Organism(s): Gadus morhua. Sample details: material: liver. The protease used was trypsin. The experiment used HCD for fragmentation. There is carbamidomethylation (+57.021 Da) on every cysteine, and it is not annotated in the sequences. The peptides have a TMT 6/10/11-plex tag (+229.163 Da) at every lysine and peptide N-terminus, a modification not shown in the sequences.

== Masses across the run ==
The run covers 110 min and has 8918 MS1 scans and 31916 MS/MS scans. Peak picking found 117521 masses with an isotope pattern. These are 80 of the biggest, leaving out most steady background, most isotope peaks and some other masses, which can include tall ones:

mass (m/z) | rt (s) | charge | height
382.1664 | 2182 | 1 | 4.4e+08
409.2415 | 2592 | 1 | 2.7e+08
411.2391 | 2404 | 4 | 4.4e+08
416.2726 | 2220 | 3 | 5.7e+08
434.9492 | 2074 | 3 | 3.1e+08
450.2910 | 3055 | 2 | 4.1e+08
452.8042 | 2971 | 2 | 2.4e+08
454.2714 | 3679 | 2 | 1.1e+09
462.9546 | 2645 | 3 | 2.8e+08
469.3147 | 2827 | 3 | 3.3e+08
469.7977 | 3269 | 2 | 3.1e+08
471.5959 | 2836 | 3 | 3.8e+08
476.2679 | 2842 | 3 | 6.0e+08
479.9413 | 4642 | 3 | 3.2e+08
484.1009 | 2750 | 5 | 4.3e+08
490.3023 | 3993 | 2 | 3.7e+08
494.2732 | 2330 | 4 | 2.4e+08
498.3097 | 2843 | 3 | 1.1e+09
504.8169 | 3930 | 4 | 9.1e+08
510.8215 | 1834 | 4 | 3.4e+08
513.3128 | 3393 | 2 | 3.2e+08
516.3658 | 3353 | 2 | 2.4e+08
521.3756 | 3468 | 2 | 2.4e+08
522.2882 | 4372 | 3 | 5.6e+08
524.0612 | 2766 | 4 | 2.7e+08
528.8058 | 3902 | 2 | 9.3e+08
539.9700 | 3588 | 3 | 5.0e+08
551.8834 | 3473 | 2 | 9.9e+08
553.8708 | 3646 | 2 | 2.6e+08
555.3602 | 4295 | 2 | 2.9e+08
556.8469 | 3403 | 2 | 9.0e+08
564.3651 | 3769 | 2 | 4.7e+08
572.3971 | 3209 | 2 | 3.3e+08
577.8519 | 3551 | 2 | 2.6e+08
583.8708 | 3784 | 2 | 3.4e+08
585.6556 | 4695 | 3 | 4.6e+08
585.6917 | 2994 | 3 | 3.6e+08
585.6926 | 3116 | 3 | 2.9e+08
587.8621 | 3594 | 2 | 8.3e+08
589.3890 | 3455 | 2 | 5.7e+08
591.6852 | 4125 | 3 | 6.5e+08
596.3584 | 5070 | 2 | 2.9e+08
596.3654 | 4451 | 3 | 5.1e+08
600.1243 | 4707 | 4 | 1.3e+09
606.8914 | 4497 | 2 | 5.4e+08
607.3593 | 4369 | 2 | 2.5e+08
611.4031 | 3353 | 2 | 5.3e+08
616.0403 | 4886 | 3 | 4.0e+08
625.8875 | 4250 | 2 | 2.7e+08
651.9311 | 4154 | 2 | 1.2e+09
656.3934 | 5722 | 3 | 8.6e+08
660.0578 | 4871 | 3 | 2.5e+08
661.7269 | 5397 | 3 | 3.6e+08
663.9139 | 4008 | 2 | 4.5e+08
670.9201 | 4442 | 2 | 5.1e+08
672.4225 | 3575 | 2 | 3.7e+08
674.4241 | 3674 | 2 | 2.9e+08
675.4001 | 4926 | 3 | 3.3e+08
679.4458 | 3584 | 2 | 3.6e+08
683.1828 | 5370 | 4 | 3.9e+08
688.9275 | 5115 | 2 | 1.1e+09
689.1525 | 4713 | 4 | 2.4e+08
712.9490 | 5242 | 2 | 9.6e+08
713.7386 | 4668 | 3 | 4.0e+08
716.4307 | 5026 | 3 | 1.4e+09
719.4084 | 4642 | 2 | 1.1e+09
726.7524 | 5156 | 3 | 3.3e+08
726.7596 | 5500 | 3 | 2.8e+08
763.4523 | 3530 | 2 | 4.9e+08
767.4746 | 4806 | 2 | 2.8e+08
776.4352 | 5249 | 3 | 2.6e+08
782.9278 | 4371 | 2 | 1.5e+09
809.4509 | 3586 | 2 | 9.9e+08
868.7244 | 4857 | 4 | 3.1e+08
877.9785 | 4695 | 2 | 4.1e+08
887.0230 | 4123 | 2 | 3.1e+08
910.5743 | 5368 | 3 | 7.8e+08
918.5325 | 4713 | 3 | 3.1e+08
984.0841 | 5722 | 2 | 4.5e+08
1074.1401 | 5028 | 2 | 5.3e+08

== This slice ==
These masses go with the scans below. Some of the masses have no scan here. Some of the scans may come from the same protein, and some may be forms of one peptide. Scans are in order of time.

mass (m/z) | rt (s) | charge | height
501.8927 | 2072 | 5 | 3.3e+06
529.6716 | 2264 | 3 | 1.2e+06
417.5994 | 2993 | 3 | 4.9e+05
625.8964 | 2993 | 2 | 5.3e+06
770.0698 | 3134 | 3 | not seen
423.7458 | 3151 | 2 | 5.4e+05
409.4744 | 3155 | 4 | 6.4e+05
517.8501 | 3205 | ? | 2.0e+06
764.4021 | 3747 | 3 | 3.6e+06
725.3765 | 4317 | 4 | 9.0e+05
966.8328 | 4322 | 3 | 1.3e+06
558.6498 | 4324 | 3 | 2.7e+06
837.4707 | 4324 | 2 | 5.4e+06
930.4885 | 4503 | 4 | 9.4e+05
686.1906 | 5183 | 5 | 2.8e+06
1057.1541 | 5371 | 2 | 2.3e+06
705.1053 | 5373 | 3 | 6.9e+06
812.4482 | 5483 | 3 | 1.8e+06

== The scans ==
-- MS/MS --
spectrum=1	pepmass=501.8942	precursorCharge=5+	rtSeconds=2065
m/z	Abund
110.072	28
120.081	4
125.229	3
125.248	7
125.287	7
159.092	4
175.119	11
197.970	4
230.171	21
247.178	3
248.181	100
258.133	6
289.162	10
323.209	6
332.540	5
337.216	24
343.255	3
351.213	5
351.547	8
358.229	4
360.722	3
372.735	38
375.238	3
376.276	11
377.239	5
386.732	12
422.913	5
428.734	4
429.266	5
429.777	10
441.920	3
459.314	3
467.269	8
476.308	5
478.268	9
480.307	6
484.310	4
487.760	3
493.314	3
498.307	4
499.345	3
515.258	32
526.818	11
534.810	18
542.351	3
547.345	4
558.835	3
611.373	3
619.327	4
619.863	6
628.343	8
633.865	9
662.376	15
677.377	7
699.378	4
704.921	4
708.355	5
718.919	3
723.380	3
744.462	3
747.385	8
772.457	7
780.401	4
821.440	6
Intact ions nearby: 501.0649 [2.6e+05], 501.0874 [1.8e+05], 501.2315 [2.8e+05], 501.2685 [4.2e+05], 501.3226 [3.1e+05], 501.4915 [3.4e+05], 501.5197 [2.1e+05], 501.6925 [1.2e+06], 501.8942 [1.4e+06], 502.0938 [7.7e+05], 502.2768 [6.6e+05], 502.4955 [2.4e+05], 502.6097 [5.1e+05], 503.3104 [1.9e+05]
Best match: no confident match

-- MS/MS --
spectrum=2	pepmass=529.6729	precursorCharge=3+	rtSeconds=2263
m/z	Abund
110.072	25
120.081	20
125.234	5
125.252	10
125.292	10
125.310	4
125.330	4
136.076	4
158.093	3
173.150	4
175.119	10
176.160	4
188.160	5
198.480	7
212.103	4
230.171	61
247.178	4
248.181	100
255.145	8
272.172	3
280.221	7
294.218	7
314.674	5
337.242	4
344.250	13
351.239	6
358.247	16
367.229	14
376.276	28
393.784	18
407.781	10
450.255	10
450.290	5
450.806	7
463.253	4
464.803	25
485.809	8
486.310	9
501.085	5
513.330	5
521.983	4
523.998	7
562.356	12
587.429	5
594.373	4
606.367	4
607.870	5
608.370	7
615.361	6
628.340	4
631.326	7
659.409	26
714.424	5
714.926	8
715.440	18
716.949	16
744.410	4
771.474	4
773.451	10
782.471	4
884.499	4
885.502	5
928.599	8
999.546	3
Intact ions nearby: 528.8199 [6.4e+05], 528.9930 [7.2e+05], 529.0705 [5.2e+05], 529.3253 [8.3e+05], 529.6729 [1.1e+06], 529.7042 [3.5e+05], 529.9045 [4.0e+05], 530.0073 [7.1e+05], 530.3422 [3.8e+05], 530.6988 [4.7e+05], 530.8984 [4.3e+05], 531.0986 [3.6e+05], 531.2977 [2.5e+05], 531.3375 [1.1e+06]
Best match: KQVNPWK (99%)
Source protein: Propionyl-CoA carboxylase beta chain, mitochondrial (A0A8C5B2B3)
Assigned peaks: 230.171 = tag ion; 294.218 = b1^2+; 358.247 = b2^2+; 376.276 = y1; 407.781 = b3^2+; 464.803 = b4^2+; 513.330 = b5^2+; 523.998 = parent-17^3+; 562.356 = y2; 587.429 = b1; 606.367 = b6^2+; 659.409 = y3; 773.451 = y4; 928.599 = b4

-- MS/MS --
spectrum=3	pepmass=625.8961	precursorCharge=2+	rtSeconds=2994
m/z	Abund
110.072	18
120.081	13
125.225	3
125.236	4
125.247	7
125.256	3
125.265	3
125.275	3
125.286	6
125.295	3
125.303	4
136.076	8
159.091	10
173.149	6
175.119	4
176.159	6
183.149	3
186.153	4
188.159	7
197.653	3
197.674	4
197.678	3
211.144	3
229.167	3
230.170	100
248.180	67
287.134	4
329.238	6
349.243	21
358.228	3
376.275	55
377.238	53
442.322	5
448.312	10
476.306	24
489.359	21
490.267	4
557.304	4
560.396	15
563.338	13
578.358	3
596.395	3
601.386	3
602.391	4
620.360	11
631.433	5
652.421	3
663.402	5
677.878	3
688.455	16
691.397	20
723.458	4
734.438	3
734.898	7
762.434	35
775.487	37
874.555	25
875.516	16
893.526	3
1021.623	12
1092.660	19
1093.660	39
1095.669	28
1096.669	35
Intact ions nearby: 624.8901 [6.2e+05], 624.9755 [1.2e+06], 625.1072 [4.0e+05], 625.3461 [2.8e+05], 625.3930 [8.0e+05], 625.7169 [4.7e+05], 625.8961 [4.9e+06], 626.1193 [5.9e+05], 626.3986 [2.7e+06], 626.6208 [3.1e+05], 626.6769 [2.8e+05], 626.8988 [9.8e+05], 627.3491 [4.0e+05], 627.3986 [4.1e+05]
Best match: FVSGAAIK (99%)
Source protein: Arsenite methyltransferase (LOC115561529, A0A8C4ZDF2)
Assigned peaks: 120.081 = immonium F; 230.170 = tag ion; 287.134 = int. SGAA; 349.243 = a1; 376.275 = y1; 377.238 = b1; 448.312 = a2; 476.306 = b2; 489.359 = y2; 560.396 = y3; 563.338 = b3; 620.360 = b4; 631.433 = y4; 663.402 = a5; 688.455 = y5; 691.397 = b5; 734.438 = a6; 762.434 = b6; 775.487 = y6; 874.555 = y7; 875.516 = b7

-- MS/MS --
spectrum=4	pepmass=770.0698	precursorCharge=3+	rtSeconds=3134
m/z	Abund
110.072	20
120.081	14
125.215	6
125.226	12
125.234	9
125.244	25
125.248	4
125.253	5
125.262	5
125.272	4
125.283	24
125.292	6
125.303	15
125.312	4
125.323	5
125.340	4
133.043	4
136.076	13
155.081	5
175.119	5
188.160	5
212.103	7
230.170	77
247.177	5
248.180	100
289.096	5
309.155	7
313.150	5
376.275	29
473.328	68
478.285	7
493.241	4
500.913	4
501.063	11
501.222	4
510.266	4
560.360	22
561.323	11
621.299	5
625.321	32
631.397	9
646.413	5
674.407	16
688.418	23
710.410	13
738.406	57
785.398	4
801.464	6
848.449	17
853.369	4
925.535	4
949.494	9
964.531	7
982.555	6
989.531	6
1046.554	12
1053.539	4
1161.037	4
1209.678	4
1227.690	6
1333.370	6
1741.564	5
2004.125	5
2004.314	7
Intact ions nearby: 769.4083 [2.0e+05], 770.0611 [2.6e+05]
Best match: FTM[Oxidation]LPPGGPSQTCGASPK via the M+1 peak (99%)
Source protein: Arsenite methyltransferase (LOC115561529, A0A8C4ZDF2)
Assigned peaks: 120.081 = immonium F; 133.043 = immonium C(cam); 212.103 = int. PGG; 230.170 = tag ion; 289.096 = int. CGA; 309.155 = int. PPGG; 313.150 = int. PSQ; 376.275 = y1; 473.328 = y2; 478.285 = b2; 493.241 = int. PPGGPS; 560.360 = y3; 561.323 = b3-64; 625.321 = b3; 631.397 = y4; 674.407 = b4-64; 688.418 = y5; 710.410 = a4; 738.406 = b4; 785.398 = y14^2+; 848.449 = y6; 925.535 = b7-64; 949.494 = y7; 982.555 = b8-64; 989.531 = b7; 1046.554 = b8

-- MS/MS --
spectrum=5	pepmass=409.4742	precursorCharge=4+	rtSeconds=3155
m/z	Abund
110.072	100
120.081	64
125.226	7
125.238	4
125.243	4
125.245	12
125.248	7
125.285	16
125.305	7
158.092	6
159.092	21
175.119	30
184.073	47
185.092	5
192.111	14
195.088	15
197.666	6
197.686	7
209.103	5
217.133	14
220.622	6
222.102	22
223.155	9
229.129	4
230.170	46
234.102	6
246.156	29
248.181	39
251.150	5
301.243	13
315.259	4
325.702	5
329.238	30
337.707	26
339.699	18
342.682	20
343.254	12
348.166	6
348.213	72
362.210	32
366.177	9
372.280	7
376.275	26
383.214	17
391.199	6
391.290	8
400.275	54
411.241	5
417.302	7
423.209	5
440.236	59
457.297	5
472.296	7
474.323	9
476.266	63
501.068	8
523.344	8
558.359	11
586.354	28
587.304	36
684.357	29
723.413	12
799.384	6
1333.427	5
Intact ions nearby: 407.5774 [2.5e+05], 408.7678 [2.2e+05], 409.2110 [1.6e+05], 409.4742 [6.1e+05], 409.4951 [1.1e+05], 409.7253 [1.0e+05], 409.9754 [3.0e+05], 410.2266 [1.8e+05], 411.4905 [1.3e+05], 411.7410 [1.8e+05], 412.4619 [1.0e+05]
Best match: VAWHIDPFGHAR (99%)
Source protein: Alpha-mannosidase (man2b1, A0A8C5B9W1)
Assigned peaks: 110.072 = immonium H; 120.081 = immonium F; 158.092 = y1-17; 159.092 = immonium W; 175.119 = y1; 192.111 = y3^2+; 195.088 = int. GH; 209.103 = int. HA; 220.622 = y4^2+; 223.155 = int. HI-28; 229.129 = y2-17; 230.170 = tag ion; 246.156 = y2; 251.150 = int. HI; 301.243 = a1; 329.238 = b1; 342.682 = y6^2+; 362.210 = b4^2+; 366.177 = int. HID; 372.280 = a2; 383.214 = y3; 400.275 = b2; 423.209 = y4-17; 440.236 = y4; 476.266 = b6^2+; 558.359 = a3; 586.354 = b3; 587.304 = y5; 684.357 = y6; 723.413 = b4; 799.384 = y7

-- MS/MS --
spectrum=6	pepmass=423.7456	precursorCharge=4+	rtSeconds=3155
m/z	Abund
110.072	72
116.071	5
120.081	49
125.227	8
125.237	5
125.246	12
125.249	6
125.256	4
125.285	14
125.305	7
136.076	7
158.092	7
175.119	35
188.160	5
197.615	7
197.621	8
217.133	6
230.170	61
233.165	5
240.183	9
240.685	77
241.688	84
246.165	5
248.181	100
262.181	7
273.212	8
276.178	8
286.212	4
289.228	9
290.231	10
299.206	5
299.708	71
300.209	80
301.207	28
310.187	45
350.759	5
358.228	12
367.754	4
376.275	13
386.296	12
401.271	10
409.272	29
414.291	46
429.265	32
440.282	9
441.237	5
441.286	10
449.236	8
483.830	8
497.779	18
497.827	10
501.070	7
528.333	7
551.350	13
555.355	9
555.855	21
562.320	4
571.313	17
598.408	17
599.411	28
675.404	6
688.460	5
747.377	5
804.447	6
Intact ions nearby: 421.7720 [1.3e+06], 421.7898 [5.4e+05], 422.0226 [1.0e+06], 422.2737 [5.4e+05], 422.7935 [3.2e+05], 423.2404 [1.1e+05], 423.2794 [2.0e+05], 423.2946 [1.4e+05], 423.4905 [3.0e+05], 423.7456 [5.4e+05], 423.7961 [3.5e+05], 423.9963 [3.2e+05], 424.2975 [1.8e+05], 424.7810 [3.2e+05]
Best match: AGAVNPFELIHHR via the M+2 peak (85%)
Source protein: Arsenite methyltransferase (LOC115561529, A0A8C4ZDF2)
Assigned peaks: 110.072 = immonium H; 120.081 = immonium F; 158.092 = y1-17; 175.119 = y1; 230.170 = tag ion; 273.212 = a1; 301.207 = b1; 358.228 = b2; 401.271 = a3; 429.265 = b3; 449.236 = y3; 528.333 = b4; 562.320 = y4; 675.404 = y5; 804.447 = y6

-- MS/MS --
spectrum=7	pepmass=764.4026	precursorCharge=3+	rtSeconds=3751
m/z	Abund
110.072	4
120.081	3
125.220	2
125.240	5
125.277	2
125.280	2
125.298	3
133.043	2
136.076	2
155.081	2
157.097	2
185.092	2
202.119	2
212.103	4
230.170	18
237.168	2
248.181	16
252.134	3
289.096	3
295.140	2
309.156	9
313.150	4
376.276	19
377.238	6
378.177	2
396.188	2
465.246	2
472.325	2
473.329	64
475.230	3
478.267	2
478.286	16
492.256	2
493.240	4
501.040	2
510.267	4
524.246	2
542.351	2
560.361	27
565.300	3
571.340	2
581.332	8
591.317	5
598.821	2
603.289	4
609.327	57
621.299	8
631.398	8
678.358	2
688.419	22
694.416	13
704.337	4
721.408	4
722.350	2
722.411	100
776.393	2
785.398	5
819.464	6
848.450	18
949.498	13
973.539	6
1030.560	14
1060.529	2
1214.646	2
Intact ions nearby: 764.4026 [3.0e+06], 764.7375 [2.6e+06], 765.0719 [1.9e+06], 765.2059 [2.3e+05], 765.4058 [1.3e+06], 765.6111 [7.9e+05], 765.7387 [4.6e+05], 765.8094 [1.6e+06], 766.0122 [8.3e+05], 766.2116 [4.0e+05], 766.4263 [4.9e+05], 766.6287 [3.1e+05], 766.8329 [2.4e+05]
Best match: FTMLPPGGPSQTCGASPK (99%)
Source protein: Arsenite methyltransferase (LOC115561529, A0A8C4ZDF2)
Assigned peaks: 120.081 = immonium F; 133.043 = immonium C(cam); 155.081 = int. PG; 157.097 = int. PS-28; 185.092 = int. PS; 212.103 = int. PGG; 230.170 = tag ion; 237.168 = y2^2+; 252.134 = int. PPG; 289.096 = int. CGA; 295.140 = int. PSQ-18; 309.156 = int. PPGG; 313.150 = int. PSQ; 376.276 = y1; 377.238 = b1; 396.188 = int. PGGPS; 473.329 = y2; 478.286 = b2; 493.240 = int. PPGGPS; 524.246 = int. PGGPSQ; 542.351 = y3-18; 560.361 = y3; 581.332 = a3; 591.317 = b3-18; 609.327 = b3; 631.398 = y4; 688.419 = y5; 694.416 = a4; 722.411 = b4; 776.393 = y14-18^2+; 785.398 = y14^2+; 819.464 = b5; 848.450 = y6; 949.498 = y7; 973.539 = b7; 1030.560 = b8; 1060.529 = y8-17; 1214.646 = b10

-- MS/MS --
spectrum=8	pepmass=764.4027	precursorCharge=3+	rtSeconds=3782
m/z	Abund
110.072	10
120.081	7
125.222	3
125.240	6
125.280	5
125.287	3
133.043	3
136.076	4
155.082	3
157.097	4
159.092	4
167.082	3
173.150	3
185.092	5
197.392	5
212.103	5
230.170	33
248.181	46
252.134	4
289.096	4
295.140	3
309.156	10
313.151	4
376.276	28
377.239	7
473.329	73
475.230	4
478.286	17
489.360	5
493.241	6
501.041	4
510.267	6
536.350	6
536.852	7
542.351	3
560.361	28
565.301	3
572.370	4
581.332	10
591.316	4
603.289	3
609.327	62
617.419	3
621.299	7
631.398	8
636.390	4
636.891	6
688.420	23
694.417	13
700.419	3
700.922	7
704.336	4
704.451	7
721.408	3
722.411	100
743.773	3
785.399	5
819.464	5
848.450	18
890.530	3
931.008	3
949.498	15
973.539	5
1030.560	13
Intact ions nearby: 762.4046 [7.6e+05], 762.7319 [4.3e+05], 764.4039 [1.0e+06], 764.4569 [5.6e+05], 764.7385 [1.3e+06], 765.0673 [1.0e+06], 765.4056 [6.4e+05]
Same precursor as scan 7. The peaks in common include that scan's y1, y2, y3, y4, y5, y6, y7 and y14^2+.
Best match: FTMLPPGGPSQTCGASPK (99%)
Source protein: Arsenite methyltransferase (LOC115561529, A0A8C4ZDF2)
Assigned peaks: 120.081 = immonium F; 133.043 = immonium C(cam); 155.082 = int. PG; 157.097 = int. PS-28; 167.082 = int. PS-18; 185.092 = int. PS; 212.103 = int. PGG; 230.170 = tag ion; 252.134 = int. PPG; 289.096 = int. CGA; 295.140 = int. PSQ-18; 309.156 = int. PPGG; 313.151 = int. PSQ; 376.276 = y1; 377.239 = b1; 473.329 = y2; 478.286 = b2; 493.241 = int. PPGGPS; 542.351 = y3-18; 560.361 = y3; 581.332 = a3; 591.316 = b3-18; 609.327 = b3; 631.398 = y4; 688.420 = y5; 694.417 = a4; 722.411 = b4; 785.399 = y14^2+; 819.464 = b5; 848.450 = y6; 949.498 = y7; 973.539 = b7; 1030.560 = b8

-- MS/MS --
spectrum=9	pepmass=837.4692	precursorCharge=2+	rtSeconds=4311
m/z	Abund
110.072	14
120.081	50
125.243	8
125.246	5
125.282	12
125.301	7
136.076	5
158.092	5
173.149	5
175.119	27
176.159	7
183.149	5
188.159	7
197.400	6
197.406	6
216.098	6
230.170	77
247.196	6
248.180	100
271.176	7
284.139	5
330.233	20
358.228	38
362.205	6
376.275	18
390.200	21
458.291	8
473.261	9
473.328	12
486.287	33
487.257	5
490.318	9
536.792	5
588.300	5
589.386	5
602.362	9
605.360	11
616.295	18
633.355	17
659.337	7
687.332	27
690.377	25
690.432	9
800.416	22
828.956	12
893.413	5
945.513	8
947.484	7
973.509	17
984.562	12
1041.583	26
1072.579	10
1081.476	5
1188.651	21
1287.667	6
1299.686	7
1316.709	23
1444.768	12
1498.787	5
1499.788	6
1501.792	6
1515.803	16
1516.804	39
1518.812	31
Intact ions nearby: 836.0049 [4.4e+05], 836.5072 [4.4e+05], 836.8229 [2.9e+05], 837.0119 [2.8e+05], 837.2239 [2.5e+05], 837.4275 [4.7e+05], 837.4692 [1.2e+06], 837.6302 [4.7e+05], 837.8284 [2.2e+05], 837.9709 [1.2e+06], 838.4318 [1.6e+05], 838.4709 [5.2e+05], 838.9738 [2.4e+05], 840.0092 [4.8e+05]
Best match: QQFGPWVSQVIR (99%)
Source protein: Alpha-mannosidase (man2b1, A0A8C5B9W1)
Assigned peaks: 120.081 = immonium F; 158.092 = y1-17; 175.119 = y1; 230.170 = tag ion; 271.176 = y2-17; 330.233 = a1; 358.228 = b1; 458.291 = a2; 486.287 = b2; 602.362 = y5; 605.360 = a3; 633.355 = b3; 690.377 = b4; 828.956 = parent-17^2+; 945.513 = a6; 973.509 = b6; 984.562 = y8; 1041.583 = y9; 1072.579 = b7; 1188.651 = y10; 1287.667 = b9; 1299.686 = y11-17; 1316.709 = y11

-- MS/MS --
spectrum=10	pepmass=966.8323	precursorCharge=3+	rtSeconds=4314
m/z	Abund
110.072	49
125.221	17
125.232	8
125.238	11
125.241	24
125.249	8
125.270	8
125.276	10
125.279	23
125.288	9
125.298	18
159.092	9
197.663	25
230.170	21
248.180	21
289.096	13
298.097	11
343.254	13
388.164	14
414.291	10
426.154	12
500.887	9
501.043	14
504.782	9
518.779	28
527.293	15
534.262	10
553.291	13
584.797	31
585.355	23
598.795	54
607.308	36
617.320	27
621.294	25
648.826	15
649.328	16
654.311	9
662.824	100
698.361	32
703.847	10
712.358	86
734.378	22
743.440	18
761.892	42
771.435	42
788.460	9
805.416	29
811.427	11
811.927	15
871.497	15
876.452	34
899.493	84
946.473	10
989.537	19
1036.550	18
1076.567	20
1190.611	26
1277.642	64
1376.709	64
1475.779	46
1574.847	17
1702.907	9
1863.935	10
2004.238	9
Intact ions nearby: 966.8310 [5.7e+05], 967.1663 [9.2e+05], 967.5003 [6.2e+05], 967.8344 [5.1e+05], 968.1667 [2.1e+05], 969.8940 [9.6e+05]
Best match: LANGWQHCQVVVSNSLAALSGSSAGR (99%)
Source protein: Alpha-mannosidase (man2b1, A0A8C5B9W1)
Assigned peaks: 110.072 = immonium H; 159.092 = immonium W; 230.170 = tag ion; 289.096 = int. CQ; 298.097 = int. HC; 343.254 = b1; 388.164 = int. CQV; 414.291 = b2; 426.154 = int. QHC; 518.779 = b7^2+; 534.262 = y6; 585.355 = b4; 598.795 = b8^2+; 621.294 = y7; 654.311 = b9-17^2+; 662.824 = b9^2+; 703.847 = b10-17^2+; 712.358 = b10^2+; 734.378 = y8; 743.440 = a5; 761.892 = b11^2+; 771.435 = b5; 805.416 = y9; 811.427 = b12^2+; 811.927 = b12^2+ isotope; 871.497 = a6; 876.452 = y10; 899.493 = b6; 946.473 = b15-18^2+; 989.537 = y11; 1036.550 = b7; 1076.567 = y12; 1190.611 = y13; 1277.642 = y14; 1376.709 = y15; 1475.779 = y16; 1574.847 = y17; 1702.907 = y18

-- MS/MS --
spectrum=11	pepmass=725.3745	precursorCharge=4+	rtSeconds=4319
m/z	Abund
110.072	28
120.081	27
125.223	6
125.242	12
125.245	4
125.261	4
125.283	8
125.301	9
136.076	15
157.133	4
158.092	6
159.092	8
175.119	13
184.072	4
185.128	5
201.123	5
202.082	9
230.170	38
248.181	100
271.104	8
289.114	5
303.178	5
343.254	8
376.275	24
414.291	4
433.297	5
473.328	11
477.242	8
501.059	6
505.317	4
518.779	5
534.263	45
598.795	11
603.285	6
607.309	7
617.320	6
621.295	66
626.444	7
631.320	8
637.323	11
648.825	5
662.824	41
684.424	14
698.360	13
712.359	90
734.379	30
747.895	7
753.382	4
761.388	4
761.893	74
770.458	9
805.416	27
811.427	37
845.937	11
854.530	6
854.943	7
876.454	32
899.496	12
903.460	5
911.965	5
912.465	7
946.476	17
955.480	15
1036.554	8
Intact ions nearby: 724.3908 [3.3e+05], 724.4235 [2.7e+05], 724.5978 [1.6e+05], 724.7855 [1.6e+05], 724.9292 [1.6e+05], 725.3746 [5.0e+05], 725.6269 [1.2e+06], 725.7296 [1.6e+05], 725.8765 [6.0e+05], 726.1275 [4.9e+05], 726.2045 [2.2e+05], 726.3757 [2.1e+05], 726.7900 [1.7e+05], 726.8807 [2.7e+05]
Same neutral mass as scan 10, at another charge and at about the same time. The peaks in common include that scan's b10^2+, b11^2+, b12^2+, y6, y7, y8, y9 and y10.
Best match: LANGWQHCQVVVSNSLAALSGSSAGR (99%)
Source protein: Alpha-mannosidase (man2b1, A0A8C5B9W1)
Assigned peaks: 110.072 = immonium H; 157.133 = int. LA-28; 158.092 = y1-17; 159.092 = immonium W; 175.119 = y1; 184.072 = int. SN-18; 185.128 = int. LA; 201.123 = int. SL; 202.082 = int. SN; 230.170 = tag ion; 271.104 = int. SNS-18; 289.114 = int. SNS; 303.178 = y3; 343.254 = b1; 414.291 = b2; 477.242 = y5; 518.779 = b7^2+; 534.263 = y6; 598.795 = b8^2+; 603.285 = y7-18; 621.295 = y7; 662.824 = b9^2+; 712.359 = b10^2+; 734.379 = y8; 753.382 = b11-17^2+; 761.893 = b11^2+; 805.416 = y9; 811.427 = b12^2+; 845.937 = b13-18^2+; 854.943 = b13^2+; 876.454 = y10; 899.496 = b6; 911.965 = b14^2+; 912.465 = b14^2+ isotope; 946.476 = b15-18^2+; 955.480 = b15^2+; 1036.554 = b7

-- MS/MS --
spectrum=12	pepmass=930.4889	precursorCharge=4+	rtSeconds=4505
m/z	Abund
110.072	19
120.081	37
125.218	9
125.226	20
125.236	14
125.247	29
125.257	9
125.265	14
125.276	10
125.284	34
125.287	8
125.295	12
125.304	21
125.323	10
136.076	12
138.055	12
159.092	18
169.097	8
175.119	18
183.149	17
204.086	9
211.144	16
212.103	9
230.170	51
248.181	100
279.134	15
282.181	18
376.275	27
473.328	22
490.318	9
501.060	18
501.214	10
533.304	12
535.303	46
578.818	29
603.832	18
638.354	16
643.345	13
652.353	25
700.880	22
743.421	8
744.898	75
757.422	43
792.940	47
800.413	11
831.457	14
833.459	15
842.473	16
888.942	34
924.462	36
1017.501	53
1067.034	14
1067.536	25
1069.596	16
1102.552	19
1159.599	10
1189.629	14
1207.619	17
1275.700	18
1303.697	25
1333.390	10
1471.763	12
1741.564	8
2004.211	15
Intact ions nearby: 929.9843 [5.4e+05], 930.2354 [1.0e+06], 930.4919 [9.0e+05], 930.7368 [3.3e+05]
Best match: RPQPFVDSFPLAVWACQPGGAPPPRPEASLSR via the M+2 peak (90%)
Source protein: Chorein N-terminal domain-containing protein (A0A8C4Z9D3)
Assigned peaks: 120.081 = immonium F; 159.092 = immonium W; 169.097 = int. AP; 175.119 = y1; 183.149 = int. PL-28; 211.144 = int. PL; 212.103 = int. PGG; 230.170 = tag ion; 282.181 = int. PLA; 533.304 = y5; 535.303 = b7^2+; 578.818 = b8^2+; 603.832 = y11^2+; 643.345 = b9-18^2+; 652.353 = b9^2+; 700.880 = b10^2+; 744.898 = y15^2+; 757.422 = b11^2+; 792.940 = b12^2+; 800.413 = y16-17^2+; 842.473 = b13^2+; 888.942 = y17^2+; 924.462 = y18^2+; 1017.501 = y19^2+; 1067.034 = y20^2+; 1067.536 = y20^2+ isotope; 1069.596 = b7; 1102.552 = y21^2+; 1189.629 = y11-17; 1207.619 = y23^2+; 1275.700 = a9; 1303.697 = b9; 1471.763 = y15-17

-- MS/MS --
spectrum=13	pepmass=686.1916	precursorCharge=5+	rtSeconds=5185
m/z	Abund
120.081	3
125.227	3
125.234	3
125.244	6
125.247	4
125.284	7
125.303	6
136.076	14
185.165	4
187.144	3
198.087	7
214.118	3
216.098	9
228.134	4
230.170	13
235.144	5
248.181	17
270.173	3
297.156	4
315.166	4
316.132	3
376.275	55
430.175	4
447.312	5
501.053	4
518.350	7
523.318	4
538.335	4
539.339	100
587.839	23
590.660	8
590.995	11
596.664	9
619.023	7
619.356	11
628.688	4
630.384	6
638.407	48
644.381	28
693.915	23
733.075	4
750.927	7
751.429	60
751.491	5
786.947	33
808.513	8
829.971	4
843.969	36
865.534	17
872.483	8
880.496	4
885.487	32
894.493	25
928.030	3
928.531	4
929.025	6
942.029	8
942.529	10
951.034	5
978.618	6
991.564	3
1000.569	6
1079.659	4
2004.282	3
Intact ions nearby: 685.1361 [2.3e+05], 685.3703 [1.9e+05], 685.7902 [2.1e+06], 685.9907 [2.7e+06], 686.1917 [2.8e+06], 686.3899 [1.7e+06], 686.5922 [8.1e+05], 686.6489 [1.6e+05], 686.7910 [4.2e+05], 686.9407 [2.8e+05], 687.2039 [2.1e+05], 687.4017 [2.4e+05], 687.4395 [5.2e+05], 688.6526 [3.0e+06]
Best match: no confident match

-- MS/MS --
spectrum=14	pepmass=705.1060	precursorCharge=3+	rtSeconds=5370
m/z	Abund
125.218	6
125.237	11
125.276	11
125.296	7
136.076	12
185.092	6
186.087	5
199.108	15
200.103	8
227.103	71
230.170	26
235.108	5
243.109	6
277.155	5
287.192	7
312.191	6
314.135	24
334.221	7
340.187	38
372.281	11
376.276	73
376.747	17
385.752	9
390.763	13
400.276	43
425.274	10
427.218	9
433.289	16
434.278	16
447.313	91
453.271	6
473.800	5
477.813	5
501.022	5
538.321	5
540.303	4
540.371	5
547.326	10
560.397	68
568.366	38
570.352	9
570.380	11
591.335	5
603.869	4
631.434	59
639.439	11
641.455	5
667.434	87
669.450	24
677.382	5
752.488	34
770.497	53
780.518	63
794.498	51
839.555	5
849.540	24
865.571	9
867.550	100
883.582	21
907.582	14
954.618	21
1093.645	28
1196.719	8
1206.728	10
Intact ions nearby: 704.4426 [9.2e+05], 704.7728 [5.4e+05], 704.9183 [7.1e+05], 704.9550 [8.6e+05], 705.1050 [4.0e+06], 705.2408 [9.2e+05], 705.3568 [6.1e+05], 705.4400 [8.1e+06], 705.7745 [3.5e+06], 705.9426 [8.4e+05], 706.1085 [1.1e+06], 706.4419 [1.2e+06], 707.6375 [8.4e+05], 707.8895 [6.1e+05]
Best match: GIPAVLSPELLYALAK (99%)
Source protein: Fucose mutarotase (LOC115560064, A0A8C5FTA3)
Assigned peaks: 136.076 = immonium Y; 185.092 = int. SP; 199.108 = int. PE-28; 227.103 = int. PE; 230.170 = tag ion; 235.108 = int. YA; 277.155 = int. LY; 287.192 = b1; 314.135 = int. SPE; 340.187 = int. PEL; 372.281 = a2; 376.276 = y1; 400.276 = b2; 427.218 = int. LSPE; 447.313 = y2; 453.271 = int. PELL; 540.371 = a4; 560.397 = y3; 568.366 = b4; 631.434 = y4; 639.439 = a5; 667.434 = b5; 780.518 = b6; 794.498 = y5; 839.555 = a7; 849.540 = b7-18; 867.550 = b7; 907.582 = y6; 1093.645 = b9; 1206.728 = b10

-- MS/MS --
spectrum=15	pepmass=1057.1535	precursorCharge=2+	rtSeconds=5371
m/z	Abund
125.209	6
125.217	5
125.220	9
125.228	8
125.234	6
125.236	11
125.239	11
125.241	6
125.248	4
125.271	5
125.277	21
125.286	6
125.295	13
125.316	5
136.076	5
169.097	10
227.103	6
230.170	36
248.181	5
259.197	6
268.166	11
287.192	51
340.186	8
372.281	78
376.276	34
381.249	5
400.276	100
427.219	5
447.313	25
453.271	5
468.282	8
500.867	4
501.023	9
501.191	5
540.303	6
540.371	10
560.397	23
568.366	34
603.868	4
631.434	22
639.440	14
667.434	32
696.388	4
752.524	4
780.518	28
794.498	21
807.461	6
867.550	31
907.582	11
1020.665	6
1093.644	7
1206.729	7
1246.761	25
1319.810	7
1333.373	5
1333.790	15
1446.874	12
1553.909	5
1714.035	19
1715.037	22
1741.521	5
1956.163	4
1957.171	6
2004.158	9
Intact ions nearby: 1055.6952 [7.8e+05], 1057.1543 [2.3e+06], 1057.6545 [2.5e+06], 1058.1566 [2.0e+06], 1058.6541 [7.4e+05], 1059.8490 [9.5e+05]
The same neutral mass as scan 14, at another charge and at about the same time. Shared peaks include scan 14's b9, b10, y1, y2, y3, y4, y5 and y6.
Best match: GIPAVLSPELLYALAK (99%)
Source protein: Fucose mutarotase (LOC115560064, A0A8C5FTA3)
Assigned peaks: 136.076 = immonium Y; 169.097 = int. PA; 227.103 = int. PE; 230.170 = tag ion; 259.197 = a1; 268.166 = int. PAV; 287.192 = b1; 340.186 = int. PEL; 372.281 = a2; 376.276 = y1; 381.249 = int. IPAV; 400.276 = b2; 427.219 = int. LSPE; 447.313 = y2; 453.271 = int. PELL; 468.282 = int. PAVLS; 540.371 = a4; 560.397 = y3; 568.366 = b4; 631.434 = y4; 639.440 = a5; 667.434 = b5; 752.524 = a6; 780.518 = b6; 794.498 = y5; 867.550 = b7; 907.582 = y6; 1020.665 = y7; 1093.644 = b9; 1206.729 = b10; 1246.761 = y9; 1319.810 = b11; 1333.790 = y10; 1446.874 = y11; 1553.909 = b13; 1714.035 = y14; 1715.037 = y14 isotope

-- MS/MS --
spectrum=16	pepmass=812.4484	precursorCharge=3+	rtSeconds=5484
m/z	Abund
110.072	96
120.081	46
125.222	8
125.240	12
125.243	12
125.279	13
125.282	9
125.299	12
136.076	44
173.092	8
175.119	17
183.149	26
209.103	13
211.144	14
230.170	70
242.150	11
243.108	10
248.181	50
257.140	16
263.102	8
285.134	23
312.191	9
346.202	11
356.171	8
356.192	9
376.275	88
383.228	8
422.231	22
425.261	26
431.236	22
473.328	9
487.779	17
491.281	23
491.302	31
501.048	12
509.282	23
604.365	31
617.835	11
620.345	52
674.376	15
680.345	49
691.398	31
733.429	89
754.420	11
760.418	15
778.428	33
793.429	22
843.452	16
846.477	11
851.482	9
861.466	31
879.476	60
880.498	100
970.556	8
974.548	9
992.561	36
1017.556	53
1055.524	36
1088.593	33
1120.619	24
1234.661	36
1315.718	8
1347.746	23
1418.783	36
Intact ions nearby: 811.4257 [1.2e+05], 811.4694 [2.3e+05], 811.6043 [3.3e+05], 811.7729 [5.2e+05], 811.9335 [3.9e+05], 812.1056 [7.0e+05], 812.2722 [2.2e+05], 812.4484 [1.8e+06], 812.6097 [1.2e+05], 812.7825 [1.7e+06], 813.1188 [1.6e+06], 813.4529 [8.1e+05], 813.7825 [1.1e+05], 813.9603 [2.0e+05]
Best match: GGFLSSTLQNLAHFLEDK (99%)
Source protein: Chorein N-terminal domain-containing protein (A0A8C4Z9D3)
Assigned peaks: 110.072 = immonium H; 120.081 = immonium F; 209.103 = int. AH; 230.170 = tag ion; 242.150 = int. LQ; 243.108 = int. QN; 257.140 = int. HF-28; 285.134 = int. HF; 356.171 = int. AHF; 356.192 = int. LQN; 376.275 = y1; 491.281 = b3; 491.302 = y2; 509.282 = y6^2+; 604.365 = b4; 620.345 = y3; 691.398 = b5; 733.429 = y4; 760.418 = b6-18; 778.428 = b6; 843.452 = b14-17^2+; 851.482 = a7; 861.466 = b7-18; 879.476 = b7; 880.498 = y5; 974.548 = b8-18; 992.561 = b8; 1017.556 = y6; 1088.593 = y7; 1120.619 = b9; 1234.661 = b10; 1315.718 = y9; 1347.746 = b11; 1418.783 = b12

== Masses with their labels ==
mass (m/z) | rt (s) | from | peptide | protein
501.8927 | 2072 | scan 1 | unknown | -
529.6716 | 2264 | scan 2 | KQVNPWK | Propionyl-CoA carboxylase beta chain, mitochondrial (A0A8C5B2B3)
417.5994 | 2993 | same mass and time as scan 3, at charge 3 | FVSGAAIK | Arsenite methyltransferase (A0A8C4ZDF2)
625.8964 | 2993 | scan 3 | FVSGAAIK | Arsenite methyltransferase (A0A8C4ZDF2)
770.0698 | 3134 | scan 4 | FTM[Oxidation]LPPGGPSQTCGASPK via the M+1 peak | Arsenite methyltransferase (A0A8C4ZDF2)
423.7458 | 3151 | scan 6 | AGAVNPFELIHHR via the M+2 peak | Arsenite methyltransferase (A0A8C4ZDF2)
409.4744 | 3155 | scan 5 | VAWHIDPFGHAR | man2b1
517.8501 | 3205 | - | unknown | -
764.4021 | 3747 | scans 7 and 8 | FTMLPPGGPSQTCGASPK | Arsenite methyltransferase (A0A8C4ZDF2)
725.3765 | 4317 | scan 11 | LANGWQHCQVVVSNSLAALSGSSAGR | man2b1
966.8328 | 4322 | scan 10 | LANGWQHCQVVVSNSLAALSGSSAGR | man2b1
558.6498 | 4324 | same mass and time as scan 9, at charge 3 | QQFGPWVSQVIR | man2b1
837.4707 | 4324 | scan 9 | QQFGPWVSQVIR | man2b1
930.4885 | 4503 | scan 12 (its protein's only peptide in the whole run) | RPQPFVDSFPLAVWACQPGGAPPPRPEASLSR via the M+2 peak | Chorein N-terminal domain-containing protein (A0A8C4Z9D3) (rests on one peptide)
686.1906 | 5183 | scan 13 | unknown | -
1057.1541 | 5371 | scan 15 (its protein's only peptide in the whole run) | GIPAVLSPELLYALAK | Fucose mutarotase (A0A8C5FTA3) (rests on one peptide)
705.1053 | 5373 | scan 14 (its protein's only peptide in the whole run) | GIPAVLSPELLYALAK | Fucose mutarotase (A0A8C5FTA3) (rests on one peptide)
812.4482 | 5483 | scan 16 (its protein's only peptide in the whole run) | GGFLSSTLQNLAHFLEDK | Chorein N-terminal domain-containing protein (A0A8C4Z9D3) (rests on one peptide)

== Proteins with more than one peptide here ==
- Scans 3, 4, 6, 7 and 8: 3 peptides of Arsenite methyltransferase (LOC115561529, A0A8C4ZDF2). These scans cover residues 238-245 and 326-356 of its 377 residues.
- Scans 5, 9, 10 and 11: 3 peptides of Alpha-mannosidase (man2b1, A0A8C5B9W1). These scans cover residues 186-197, 460-485 and 686-697 of its 1001 residues.
- Scans 12 and 16: 2 peptides of Chorein N-terminal domain-containing protein (A0A8C4Z9D3). These scans cover residues 720-751 and 1198-1215 of its 1361 residues.